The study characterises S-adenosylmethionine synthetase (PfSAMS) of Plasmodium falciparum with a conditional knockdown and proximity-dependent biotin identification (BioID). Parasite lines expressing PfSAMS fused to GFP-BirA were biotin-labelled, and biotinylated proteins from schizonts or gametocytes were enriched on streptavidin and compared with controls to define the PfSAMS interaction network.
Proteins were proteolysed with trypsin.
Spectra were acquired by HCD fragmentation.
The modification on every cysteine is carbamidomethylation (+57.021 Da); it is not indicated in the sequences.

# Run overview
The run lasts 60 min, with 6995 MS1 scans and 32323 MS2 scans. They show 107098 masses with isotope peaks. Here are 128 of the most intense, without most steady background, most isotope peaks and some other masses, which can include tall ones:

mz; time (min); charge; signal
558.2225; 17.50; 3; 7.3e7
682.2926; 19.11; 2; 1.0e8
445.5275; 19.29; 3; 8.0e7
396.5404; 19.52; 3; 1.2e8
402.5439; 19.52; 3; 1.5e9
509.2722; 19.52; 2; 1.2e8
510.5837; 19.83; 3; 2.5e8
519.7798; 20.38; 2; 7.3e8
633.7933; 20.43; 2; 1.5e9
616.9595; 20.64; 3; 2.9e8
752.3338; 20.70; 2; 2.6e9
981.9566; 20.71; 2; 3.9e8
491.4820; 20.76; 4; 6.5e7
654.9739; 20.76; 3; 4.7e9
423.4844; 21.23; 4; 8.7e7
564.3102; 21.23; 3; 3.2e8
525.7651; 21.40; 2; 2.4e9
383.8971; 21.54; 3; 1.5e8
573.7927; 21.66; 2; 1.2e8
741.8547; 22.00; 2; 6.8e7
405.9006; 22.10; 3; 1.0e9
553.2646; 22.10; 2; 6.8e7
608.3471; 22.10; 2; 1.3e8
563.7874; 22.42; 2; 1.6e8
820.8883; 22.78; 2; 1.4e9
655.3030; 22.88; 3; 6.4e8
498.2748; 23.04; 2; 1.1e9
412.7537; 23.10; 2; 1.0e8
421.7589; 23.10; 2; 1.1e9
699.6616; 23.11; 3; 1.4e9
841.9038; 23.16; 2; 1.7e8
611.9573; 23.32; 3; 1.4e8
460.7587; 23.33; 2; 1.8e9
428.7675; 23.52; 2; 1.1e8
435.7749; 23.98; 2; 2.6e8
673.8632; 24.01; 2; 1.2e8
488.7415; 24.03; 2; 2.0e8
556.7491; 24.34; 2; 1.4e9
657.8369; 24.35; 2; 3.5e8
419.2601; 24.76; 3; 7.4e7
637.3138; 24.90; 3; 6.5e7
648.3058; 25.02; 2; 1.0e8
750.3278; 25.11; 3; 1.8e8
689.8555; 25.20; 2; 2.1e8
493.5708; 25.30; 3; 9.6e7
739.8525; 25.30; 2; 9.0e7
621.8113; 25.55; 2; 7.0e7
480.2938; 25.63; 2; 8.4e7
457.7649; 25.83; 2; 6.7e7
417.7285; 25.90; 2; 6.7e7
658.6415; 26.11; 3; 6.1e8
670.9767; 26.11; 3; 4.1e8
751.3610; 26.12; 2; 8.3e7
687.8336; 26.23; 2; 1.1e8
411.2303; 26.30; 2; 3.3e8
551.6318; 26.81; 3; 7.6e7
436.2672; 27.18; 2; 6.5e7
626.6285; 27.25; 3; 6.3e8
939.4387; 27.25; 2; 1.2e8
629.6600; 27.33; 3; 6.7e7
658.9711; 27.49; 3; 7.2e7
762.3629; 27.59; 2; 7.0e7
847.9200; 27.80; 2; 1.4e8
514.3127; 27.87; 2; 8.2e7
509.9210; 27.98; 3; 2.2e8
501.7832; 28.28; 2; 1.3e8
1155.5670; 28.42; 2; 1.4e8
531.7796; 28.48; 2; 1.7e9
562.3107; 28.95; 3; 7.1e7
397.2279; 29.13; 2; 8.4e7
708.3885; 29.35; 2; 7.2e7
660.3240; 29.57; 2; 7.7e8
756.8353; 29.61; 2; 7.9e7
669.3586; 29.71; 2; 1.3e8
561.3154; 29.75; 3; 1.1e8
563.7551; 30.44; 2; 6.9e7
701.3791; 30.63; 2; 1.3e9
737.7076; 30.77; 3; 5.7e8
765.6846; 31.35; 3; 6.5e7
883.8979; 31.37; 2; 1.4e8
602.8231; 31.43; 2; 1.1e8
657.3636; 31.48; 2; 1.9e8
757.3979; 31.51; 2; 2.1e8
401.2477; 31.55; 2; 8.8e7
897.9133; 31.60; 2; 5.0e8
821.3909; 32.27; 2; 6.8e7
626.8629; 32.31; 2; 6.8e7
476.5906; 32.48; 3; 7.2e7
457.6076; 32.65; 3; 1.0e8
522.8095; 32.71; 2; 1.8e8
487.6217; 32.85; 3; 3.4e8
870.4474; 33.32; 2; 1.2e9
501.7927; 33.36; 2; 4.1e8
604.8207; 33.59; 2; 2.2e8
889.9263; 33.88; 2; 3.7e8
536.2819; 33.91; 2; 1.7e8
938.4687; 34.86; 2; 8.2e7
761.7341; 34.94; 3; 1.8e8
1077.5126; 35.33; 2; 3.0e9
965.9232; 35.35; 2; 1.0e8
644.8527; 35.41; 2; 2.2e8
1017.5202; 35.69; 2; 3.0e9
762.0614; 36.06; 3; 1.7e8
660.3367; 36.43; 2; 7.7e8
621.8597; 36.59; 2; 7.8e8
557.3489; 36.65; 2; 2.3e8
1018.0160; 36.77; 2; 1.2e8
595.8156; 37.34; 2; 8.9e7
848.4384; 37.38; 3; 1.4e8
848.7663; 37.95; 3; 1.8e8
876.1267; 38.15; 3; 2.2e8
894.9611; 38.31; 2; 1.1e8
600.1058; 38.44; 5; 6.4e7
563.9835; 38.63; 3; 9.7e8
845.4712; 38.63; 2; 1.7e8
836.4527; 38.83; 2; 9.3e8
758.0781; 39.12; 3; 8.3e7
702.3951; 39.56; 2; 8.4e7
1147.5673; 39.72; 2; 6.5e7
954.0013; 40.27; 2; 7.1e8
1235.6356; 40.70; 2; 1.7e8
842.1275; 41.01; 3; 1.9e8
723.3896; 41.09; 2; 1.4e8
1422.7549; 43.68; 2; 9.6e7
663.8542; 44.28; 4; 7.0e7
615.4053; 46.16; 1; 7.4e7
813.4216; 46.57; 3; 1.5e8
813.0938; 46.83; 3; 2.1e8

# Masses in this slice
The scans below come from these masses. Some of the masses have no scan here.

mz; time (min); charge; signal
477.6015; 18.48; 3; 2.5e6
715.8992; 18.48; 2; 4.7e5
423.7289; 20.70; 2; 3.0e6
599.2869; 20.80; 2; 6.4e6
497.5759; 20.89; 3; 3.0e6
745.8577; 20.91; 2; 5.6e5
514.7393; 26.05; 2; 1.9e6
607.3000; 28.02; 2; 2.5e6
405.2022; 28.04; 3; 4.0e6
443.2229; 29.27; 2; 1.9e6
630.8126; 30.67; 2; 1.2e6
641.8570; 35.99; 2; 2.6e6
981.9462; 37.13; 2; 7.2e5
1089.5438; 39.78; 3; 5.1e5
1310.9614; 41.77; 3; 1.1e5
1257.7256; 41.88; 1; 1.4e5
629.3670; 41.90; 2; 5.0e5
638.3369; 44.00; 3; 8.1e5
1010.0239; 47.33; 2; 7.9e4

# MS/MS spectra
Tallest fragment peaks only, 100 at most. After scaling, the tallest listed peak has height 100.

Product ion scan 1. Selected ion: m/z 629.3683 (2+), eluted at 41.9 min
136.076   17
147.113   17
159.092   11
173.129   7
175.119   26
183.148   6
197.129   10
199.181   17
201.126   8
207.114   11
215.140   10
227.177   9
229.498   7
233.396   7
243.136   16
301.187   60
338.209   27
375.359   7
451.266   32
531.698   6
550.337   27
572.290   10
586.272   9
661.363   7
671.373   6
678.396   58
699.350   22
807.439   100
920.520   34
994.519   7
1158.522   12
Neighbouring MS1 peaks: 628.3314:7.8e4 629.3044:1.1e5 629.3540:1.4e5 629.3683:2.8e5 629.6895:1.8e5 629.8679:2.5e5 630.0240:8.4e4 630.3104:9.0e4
Candidate: [-17.0265]-QILLEQVYIR (prob. 0.99)
Assignments:
136.076  imm Y
175.119  y1+
197.129  a2+
199.181  internal-IL-CO
207.114  b2-H2O+
215.140  internal-LE-CO
227.177  internal-IL
243.136  internal-LE
338.209  b3+
451.266  y3+
550.337  y4+
661.363  y5-NH3+
678.396  y5+
807.439  y6+
920.520  y7+

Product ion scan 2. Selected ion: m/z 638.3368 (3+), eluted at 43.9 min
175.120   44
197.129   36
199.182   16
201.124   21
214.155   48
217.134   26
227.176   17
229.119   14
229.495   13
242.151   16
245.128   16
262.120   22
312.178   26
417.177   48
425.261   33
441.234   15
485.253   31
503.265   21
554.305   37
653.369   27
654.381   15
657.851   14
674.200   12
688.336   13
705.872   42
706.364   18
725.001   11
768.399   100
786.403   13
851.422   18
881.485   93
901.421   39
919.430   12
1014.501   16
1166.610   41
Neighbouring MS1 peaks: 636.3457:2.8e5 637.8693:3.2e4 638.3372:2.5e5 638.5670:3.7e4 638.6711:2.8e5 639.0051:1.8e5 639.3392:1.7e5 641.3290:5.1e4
Candidate: QLFNPFGDILDVEIHR (prob. 0.99)
Assignments:
175.120  y1+
199.182  internal-IL-CO
201.124  internal-DI-CO
214.155  a2+
217.134  internal-PF-CO
227.176  internal-IL
229.119  internal-DI
242.151  b2+
245.128  internal-PF
262.120  internal-FN
312.178  y2+
417.177  internal-PFGD
425.261  y3+
485.253  b4-H2O+
503.265  b4+
554.305  y4+
653.369  y5+
705.872  y12++
768.399  y6+
881.485  y7+
901.421  b8-H2O+
919.430  b8+
1014.501  b9-H2O+
1166.610  y10+

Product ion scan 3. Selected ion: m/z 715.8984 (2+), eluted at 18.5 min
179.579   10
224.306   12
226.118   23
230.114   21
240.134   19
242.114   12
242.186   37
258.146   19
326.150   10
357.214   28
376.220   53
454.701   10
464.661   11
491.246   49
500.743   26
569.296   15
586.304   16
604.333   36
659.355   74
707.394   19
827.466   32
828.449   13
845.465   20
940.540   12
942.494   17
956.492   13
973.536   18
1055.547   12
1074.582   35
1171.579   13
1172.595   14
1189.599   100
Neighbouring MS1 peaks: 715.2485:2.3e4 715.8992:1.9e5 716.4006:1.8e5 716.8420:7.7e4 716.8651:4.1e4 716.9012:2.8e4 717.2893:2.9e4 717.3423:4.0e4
Candidate: IKDTQQIIDTQK (prob. 0.99)
Assignments:
230.114  internal-TQ
242.186  b2+
258.146  y2-NH3+
357.214  b3+
376.220  y3+
491.246  y4+
569.296  b5-NH3+
586.304  y10-H2O++
604.333  y5+
659.355  y11++
707.394  p-NH3++
827.466  b7+
828.449  y7-NH3+
845.465  y7+
940.540  b8+
956.492  y8-NH3+
973.536  y8+
1074.582  y9+
1171.579  y10-H2O+
1172.595  y10-NH3+
1189.599  y10+

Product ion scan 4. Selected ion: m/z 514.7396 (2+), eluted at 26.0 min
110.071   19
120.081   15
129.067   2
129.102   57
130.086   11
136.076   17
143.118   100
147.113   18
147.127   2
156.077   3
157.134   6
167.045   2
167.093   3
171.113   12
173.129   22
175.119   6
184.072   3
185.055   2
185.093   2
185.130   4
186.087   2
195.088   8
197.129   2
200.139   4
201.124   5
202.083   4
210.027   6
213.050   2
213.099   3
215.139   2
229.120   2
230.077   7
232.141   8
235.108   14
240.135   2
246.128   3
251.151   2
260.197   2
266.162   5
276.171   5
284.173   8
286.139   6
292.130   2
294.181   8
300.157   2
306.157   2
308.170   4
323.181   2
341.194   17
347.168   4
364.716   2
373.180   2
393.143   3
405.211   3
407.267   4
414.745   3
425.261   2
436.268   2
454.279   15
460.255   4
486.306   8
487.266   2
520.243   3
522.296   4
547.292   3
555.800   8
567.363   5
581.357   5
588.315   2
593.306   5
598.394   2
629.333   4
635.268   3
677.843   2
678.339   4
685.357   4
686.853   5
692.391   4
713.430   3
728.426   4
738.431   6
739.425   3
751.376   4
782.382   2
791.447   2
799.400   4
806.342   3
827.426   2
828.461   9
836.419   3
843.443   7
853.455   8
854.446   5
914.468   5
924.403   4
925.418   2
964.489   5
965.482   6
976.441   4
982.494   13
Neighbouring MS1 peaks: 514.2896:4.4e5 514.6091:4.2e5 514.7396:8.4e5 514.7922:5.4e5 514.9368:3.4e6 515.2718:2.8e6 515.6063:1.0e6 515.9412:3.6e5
Candidate: NDNYDLFK (prob. 0.90)
Assignments:
120.081  imm F
129.102  y1-H2O+
130.086  y1-NH3+
136.076  imm Y
147.113  y1+
202.083  a2+
213.050  b2-NH3+
230.077  b2+
276.171  y2-H2O+
294.181  y2+
407.267  y3+
522.296  y4+
685.357  y5+
799.400  y6+

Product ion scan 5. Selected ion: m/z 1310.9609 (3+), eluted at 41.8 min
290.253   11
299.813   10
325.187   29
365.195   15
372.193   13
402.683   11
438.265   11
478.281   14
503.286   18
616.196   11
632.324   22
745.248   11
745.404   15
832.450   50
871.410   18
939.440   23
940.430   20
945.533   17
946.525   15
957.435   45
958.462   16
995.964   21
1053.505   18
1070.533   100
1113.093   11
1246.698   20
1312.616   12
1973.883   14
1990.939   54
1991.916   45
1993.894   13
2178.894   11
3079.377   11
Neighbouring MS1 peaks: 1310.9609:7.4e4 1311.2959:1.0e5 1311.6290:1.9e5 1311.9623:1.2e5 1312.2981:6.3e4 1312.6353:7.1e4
Candidate: INHINDSYIPLNISCWPCEDNESTLLSLEIENK (prob. 0.90)
Assignments:
325.187  internal-PLN
365.195  b3+
372.193  y3-H2O+
478.281  b4+
503.286  y4+
632.324  y5+
745.248  internal-PCEDNE
745.404  y6+
832.450  y7+
939.440  b8-H2O+
940.430  b8-NH3+
945.533  y8+
957.435  b8+
995.964  y17++
1053.505  b9-NH3+
1070.533  b9+
1246.698  y11+
1990.939  y17+

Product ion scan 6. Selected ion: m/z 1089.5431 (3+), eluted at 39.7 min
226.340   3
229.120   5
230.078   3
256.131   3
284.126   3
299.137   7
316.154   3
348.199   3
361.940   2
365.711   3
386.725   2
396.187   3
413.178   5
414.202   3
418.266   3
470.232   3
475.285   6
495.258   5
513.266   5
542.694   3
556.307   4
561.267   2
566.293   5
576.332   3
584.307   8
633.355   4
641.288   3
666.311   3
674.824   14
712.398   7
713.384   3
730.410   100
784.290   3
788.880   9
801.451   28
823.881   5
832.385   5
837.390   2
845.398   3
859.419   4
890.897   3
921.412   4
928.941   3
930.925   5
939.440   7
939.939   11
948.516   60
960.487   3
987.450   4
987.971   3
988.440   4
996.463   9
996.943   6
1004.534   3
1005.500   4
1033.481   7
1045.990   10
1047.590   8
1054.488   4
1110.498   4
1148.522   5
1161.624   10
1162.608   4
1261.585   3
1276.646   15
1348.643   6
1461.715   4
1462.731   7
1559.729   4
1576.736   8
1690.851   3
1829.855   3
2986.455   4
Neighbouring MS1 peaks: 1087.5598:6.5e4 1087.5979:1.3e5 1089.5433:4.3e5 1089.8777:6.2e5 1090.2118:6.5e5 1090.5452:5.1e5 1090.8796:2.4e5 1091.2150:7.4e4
Candidate: IDPNSNCPIHISLDIDSVDNVFAPGTGTVAK (prob. 0.99)
Assignments:
229.120  b2+
230.078  internal-DN
256.131  internal-PGT
299.137  internal-PNS
365.711  y8++
413.178  internal-PNSN
418.266  y4+
475.285  y5+
513.266  internal-PGTGTV
576.332  y6+
633.355  y7+
641.288  b6+
666.311  b12-NH3++
674.824  b12++
712.398  y8-H2O+
713.384  y8-NH3+
730.410  y8+
784.290  b7-NH3+
788.880  b14++
801.451  y9+
948.516  y10+
987.450  b18-NH3++
1047.590  y11+
1110.498  b20++
1148.522  b10+
1161.624  y12+
1261.585  b11+
1276.646  y13+
1348.643  b12+
1461.715  b13+
1462.731  y15+
1559.729  b14-NH3+
1576.736  b14+
1690.851  y17+

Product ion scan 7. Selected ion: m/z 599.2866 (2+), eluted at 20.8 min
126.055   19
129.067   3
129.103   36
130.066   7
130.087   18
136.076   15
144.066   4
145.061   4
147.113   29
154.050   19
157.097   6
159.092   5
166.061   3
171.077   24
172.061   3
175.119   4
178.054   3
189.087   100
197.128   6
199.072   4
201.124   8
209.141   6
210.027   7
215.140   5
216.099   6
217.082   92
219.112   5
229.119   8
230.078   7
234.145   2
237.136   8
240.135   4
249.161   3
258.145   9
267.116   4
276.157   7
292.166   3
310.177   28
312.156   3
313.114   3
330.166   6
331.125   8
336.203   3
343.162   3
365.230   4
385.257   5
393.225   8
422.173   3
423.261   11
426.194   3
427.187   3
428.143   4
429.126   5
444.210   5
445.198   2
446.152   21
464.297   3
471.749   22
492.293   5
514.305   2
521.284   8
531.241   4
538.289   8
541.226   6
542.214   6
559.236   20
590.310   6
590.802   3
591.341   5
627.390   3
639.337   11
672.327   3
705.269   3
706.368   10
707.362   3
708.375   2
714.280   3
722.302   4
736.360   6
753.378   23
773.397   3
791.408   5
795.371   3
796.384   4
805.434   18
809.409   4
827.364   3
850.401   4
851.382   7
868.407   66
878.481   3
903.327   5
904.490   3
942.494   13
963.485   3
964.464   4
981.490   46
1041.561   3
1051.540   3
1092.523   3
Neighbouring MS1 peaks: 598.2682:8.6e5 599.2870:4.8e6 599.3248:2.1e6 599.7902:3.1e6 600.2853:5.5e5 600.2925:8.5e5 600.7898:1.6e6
Candidate: SEIDNTDIYK (prob. 0.99)
Assignments:
129.103  y1-H2O+
130.087  y1-NH3+
136.076  imm Y
147.113  y1+
189.087  a2+
199.072  b2-H2O+
201.124  internal-ID-CO
216.099  internal-NT
217.082  b2+
229.119  internal-ID
230.078  internal-DN
292.166  y2-H2O+
310.177  y2+
312.156  b3-H2O+
313.114  internal-DNT-H2O
330.166  b3+
331.125  internal-DNT
343.162  internal-IDN
423.261  y3+
426.194  y7-NH3++
427.187  b4-H2O+
444.210  internal-IDNT
445.198  b4+
446.152  internal-DNTD
531.241  a5+
538.289  y4+
541.226  b5-H2O+
542.214  b5-NH3+
559.236  b5+
639.337  y5+
753.378  y6+
850.401  y7-H2O+
851.382  y7-NH3+
868.407  y7+
963.485  y8-H2O+
964.464  y8-NH3+
981.490  y8+
1092.523  y9-H2O+
Likely co-fragmented peptide: GVVHVDTTLEK, charge 2, m/z 599.33; its peaks: b2+ 157.097, y2+ 276.157, b4+ 393.225, b5+ 492.293, y7+ 805.434, y8+ 942.494, y9+ 1041.561, b10+ 1051.540

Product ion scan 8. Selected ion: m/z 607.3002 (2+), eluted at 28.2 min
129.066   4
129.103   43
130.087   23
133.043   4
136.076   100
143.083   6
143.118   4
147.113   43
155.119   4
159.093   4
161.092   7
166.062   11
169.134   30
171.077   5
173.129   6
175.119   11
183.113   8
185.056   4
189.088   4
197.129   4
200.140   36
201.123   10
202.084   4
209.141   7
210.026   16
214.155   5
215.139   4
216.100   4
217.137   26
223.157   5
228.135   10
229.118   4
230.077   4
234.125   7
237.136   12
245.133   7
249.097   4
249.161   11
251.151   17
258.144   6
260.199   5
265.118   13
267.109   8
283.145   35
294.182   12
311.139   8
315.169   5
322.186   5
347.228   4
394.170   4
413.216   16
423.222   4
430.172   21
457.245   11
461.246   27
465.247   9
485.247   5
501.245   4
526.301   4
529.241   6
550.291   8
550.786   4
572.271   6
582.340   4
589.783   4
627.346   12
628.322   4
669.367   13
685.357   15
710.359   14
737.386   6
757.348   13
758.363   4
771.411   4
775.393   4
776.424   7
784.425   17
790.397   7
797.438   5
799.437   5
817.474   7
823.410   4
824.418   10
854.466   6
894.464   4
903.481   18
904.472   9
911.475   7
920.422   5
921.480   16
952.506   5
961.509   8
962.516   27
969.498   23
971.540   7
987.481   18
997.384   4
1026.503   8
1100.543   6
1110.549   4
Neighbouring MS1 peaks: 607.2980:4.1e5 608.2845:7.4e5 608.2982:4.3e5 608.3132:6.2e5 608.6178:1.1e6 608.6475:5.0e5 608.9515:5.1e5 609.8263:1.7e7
Candidate: YEHVLDYFK (prob. 0.99)
Assignments:
129.103  y1-H2O+
130.087  y1-NH3+
136.076  imm Y
147.113  y1+
265.118  a2+
294.182  y2+
430.172  b3+
457.245  y3+
461.246  y7++
465.247  internal-HVLD
501.245  a4+
529.241  b4+
572.271  y4+
685.357  y5+
757.348  b6+
784.425  y6+
903.481  y7-H2O+
920.422  b7+
921.480  y7+

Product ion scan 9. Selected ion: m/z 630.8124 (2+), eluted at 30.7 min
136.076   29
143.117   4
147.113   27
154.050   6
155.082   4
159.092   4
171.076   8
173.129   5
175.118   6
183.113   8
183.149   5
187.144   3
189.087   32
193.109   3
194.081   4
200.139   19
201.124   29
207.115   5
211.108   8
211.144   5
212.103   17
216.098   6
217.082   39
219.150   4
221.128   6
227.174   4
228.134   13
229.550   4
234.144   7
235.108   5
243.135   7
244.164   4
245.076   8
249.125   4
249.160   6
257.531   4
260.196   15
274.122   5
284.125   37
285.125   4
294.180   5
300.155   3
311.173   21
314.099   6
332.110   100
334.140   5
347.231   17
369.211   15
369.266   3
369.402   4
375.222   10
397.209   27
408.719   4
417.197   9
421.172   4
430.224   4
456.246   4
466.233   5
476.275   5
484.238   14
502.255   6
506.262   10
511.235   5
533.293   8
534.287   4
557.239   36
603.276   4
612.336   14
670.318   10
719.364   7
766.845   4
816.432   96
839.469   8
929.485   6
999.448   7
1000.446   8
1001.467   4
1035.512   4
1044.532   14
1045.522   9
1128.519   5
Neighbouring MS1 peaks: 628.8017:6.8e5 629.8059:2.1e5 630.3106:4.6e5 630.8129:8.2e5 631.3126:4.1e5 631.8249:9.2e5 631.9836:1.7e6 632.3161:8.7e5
Candidate: SEDIPNVMDIK (prob. 0.99)
Assignments:
147.113  y1+
189.087  a2+
217.082  b2+
260.196  y2+
311.173  internal-PNV
314.099  b3-H2O+
332.110  b3+
375.222  y3+
408.719  y7++
456.246  y8-H2O++
506.262  y4+
557.239  internal-PNVMD
670.318  internal-PNVMDI
719.364  y6+
816.432  y7+
1044.532  y9+

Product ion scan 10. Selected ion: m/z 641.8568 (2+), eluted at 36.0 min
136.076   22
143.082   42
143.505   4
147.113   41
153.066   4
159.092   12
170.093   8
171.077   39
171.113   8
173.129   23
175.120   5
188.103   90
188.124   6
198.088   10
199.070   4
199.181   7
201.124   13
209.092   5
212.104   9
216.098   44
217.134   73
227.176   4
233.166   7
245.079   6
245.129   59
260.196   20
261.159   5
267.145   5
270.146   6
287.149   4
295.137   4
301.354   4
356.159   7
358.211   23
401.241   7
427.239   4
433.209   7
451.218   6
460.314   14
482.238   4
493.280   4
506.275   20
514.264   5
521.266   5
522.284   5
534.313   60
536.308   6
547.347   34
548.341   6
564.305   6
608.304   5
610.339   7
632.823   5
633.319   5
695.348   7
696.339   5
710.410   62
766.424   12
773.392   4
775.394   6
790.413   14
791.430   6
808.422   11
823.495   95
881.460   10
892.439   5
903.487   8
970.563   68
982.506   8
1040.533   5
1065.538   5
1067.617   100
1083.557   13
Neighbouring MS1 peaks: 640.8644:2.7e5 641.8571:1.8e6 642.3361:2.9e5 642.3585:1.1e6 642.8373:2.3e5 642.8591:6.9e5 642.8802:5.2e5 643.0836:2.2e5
Candidate: NTPFLYSSLLK (prob. 0.99)
Assignments:
136.076  imm Y
147.113  y1+
173.129  internal-SL-CO
188.103  a2+
198.088  b2-H2O+
199.070  b2-NH3+
199.181  internal-LL-CO
201.124  internal-SL
216.098  b2+
217.134  internal-PF-CO
227.176  internal-LL
233.166  internal-FL-CO
245.129  internal-PF
260.196  y2+
261.159  internal-FL
358.211  internal-PFL
401.241  internal-SSLL
451.218  internal-LYSS
460.314  y4+
534.313  y9++
547.347  y5+
710.410  y6+
823.495  y7+
970.563  y8+
1067.617  y9+

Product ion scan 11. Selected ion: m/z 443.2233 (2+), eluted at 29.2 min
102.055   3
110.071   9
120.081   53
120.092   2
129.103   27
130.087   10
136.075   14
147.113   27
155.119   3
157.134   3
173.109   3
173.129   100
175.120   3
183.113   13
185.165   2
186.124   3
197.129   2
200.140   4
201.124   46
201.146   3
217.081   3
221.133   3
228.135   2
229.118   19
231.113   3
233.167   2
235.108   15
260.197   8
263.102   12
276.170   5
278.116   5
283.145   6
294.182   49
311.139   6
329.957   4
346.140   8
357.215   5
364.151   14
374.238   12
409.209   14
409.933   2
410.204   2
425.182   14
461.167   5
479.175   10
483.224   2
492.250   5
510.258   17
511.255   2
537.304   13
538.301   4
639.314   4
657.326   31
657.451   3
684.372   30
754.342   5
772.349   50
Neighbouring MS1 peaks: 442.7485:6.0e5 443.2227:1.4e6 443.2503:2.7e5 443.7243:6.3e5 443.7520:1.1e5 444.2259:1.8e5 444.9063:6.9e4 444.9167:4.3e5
Candidate: IDFTDFK (prob. 0.99)
Assignments:
120.081  imm F
129.103  y1-H2O+
130.087  y1-NH3+
147.113  y1+
201.124  a2+
217.081  internal-TD
229.118  b2+
235.108  internal-DF-CO
263.102  internal-DF
276.170  y2-H2O+
294.182  y2+
346.140  internal-DFT-H2O
364.151  internal-DFT
409.209  y3+
479.175  internal-DFTD
492.250  y4-H2O+
510.258  y4+
639.314  y5-H2O+
657.326  y5+
754.342  y6-H2O+
772.349  y6+

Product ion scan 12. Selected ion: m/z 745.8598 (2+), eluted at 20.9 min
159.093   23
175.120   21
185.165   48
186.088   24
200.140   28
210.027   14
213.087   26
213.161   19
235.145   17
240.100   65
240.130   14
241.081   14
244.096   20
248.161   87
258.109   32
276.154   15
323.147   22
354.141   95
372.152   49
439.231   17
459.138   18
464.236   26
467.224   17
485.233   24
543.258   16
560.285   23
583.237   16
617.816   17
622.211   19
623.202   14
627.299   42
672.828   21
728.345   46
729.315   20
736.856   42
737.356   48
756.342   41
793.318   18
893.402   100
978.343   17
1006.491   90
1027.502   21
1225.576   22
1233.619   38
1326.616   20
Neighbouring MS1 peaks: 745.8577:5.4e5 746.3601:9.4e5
Candidate: EQNILHEYSETK (prob. 0.99)
Assignments:
240.100  b2-H2O+
241.081  b2-NH3+
248.161  y2+
258.109  b2+
354.141  b3-H2O+
372.152  b3+
464.236  y4+
467.224  b4-H2O+
485.233  b4+
543.258  internal-LHEY
560.285  y9++
627.299  y5+
672.828  y11-NH3++
736.856  p-H2O++
737.356  p-H2O++ isotope
756.342  y6+
893.402  y7+
1006.491  y8+
1233.619  y10+

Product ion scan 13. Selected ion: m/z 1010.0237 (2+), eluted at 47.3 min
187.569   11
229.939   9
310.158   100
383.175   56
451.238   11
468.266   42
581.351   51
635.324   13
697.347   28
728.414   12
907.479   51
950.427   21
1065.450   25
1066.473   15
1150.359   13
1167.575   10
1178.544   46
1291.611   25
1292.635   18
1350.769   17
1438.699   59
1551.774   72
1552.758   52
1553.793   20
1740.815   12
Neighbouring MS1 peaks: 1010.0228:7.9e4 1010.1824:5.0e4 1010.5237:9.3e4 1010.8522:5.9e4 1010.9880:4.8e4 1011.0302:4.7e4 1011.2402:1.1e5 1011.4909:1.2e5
Candidate: unknown

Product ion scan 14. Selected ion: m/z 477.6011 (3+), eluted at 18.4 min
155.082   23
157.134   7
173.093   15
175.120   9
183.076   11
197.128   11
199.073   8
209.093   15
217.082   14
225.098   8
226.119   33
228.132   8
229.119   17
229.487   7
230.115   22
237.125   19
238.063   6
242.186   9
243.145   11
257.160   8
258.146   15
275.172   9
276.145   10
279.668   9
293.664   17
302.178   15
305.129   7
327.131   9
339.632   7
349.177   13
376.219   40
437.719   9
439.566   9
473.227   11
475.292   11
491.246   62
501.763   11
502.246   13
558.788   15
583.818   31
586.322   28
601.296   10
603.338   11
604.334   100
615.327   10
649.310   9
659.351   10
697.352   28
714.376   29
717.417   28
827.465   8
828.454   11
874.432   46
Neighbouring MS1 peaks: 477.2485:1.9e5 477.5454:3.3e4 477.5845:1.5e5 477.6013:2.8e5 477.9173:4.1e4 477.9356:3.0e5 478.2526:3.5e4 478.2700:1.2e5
The same neutral mass as scan 3, at another charge and at about the same time. Recurring here: that scan's b2+, b7+, y3+, y4+, y5+ and y11++.
Candidate: IKDTQQIIDTQK (prob. 0.99)
Assignments:
199.073  internal-DT-H2O
217.082  internal-DT
229.119  internal-ID
230.115  internal-TQ
237.125  y4-H2O++
242.186  b2+
257.160  y2-H2O+
258.146  y2-NH3+
275.172  y2+
293.664  b5++
349.177  b6-NH3++
376.219  y3+
491.246  y4+
586.322  b5+
604.334  y5+
659.351  y11++
697.352  b6-NH3+
714.376  b6+
717.417  y6+
827.465  b7+
828.454  y7-NH3+

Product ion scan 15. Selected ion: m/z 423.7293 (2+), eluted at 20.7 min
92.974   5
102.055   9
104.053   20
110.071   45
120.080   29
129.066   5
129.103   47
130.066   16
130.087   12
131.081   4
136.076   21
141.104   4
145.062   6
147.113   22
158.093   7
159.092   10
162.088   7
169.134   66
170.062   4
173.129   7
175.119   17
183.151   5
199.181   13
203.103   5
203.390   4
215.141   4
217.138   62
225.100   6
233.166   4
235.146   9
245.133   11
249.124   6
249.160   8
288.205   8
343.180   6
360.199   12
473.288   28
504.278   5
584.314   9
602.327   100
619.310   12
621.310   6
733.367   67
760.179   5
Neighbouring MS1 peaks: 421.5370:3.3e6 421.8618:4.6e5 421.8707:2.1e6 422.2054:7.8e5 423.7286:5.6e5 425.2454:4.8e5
Candidate: IMEINAR (prob. 0.99)
Assignments:
102.055  imm E
104.053  imm M
158.093  y1-NH3+
175.119  y1+
217.138  a2+
245.133  b2+
360.199  y3+
473.288  y4+
584.314  y5-H2O+
602.327  y5+
733.367  y6+

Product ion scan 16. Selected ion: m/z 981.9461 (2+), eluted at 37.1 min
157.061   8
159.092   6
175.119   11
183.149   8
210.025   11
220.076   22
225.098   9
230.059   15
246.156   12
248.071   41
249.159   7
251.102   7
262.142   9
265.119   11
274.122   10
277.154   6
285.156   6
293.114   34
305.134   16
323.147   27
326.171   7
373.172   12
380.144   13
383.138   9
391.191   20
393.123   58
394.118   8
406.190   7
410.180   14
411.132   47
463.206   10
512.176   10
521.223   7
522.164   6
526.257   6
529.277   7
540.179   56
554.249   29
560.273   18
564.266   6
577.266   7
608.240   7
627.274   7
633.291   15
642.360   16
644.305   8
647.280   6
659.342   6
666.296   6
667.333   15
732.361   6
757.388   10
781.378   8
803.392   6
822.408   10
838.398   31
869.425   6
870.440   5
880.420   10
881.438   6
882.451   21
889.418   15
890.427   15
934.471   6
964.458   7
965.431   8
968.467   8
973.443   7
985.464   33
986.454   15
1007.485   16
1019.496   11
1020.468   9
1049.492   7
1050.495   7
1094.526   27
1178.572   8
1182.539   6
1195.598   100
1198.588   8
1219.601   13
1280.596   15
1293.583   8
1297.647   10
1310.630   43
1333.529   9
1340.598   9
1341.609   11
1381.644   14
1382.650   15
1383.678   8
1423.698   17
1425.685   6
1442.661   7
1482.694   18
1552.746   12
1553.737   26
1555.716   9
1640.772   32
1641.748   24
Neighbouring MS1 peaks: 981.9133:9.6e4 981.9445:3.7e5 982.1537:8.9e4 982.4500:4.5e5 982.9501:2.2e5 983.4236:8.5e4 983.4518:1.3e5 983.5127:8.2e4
Candidate: CSYEIDPLFGNIYEDK (prob. 0.99)
Assignments:
220.076  a2+
230.059  b2-H2O+
248.071  b2+
249.159  internal-IY-CO
251.102  internal-SY
262.142  y2+
265.119  internal-YE-CO
277.154  internal-IY
285.156  internal-GNI
293.114  internal-YE
326.171  internal-IDP
373.172  y3-H2O+
380.144  internal-SYE
383.138  a3+
393.123  b3-H2O+
411.132  b3+
521.223  internal-YEID
522.164  b4-H2O+
529.277  internal-PLFGN
540.179  b4+
554.249  y4+
642.360  internal-PLFGNI
667.333  y5+
781.378  y6+
838.398  y7+
973.443  p-NH3++
985.464  y8+
1178.572  y10-NH3+
1195.598  y10+
1293.583  y11-NH3+
1310.630  y11+
1423.698  y12+
1552.746  y13+

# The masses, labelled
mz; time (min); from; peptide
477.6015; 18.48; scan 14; IKDTQQIIDTQK
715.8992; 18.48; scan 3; IKDTQQIIDTQK
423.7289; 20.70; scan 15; IMEINAR
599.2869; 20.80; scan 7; SEIDNTDIYK
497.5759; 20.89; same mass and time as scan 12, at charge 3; EQNILHEYSETK
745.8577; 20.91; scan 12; EQNILHEYSETK
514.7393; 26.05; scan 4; NDNYDLFK
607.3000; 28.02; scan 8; YEHVLDYFK
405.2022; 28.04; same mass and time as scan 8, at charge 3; YEHVLDYFK
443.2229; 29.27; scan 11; IDFTDFK
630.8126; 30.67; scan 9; SEDIPNVMDIK
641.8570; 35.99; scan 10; NTPFLYSSLLK
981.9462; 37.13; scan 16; CSYEIDPLFGNIYEDK
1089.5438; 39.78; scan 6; IDPNSNCPIHISLDIDSVDNVFAPGTGTVAK
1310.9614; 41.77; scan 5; INHINDSYIPLNISCWPCEDNESTLLSLEIENK
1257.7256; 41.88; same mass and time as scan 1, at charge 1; [-17.0265]-QILLEQVYIR
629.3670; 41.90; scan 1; [-17.0265]-QILLEQVYIR
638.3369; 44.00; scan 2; QLFNPFGDILDVEIHR
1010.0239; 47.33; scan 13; unassigned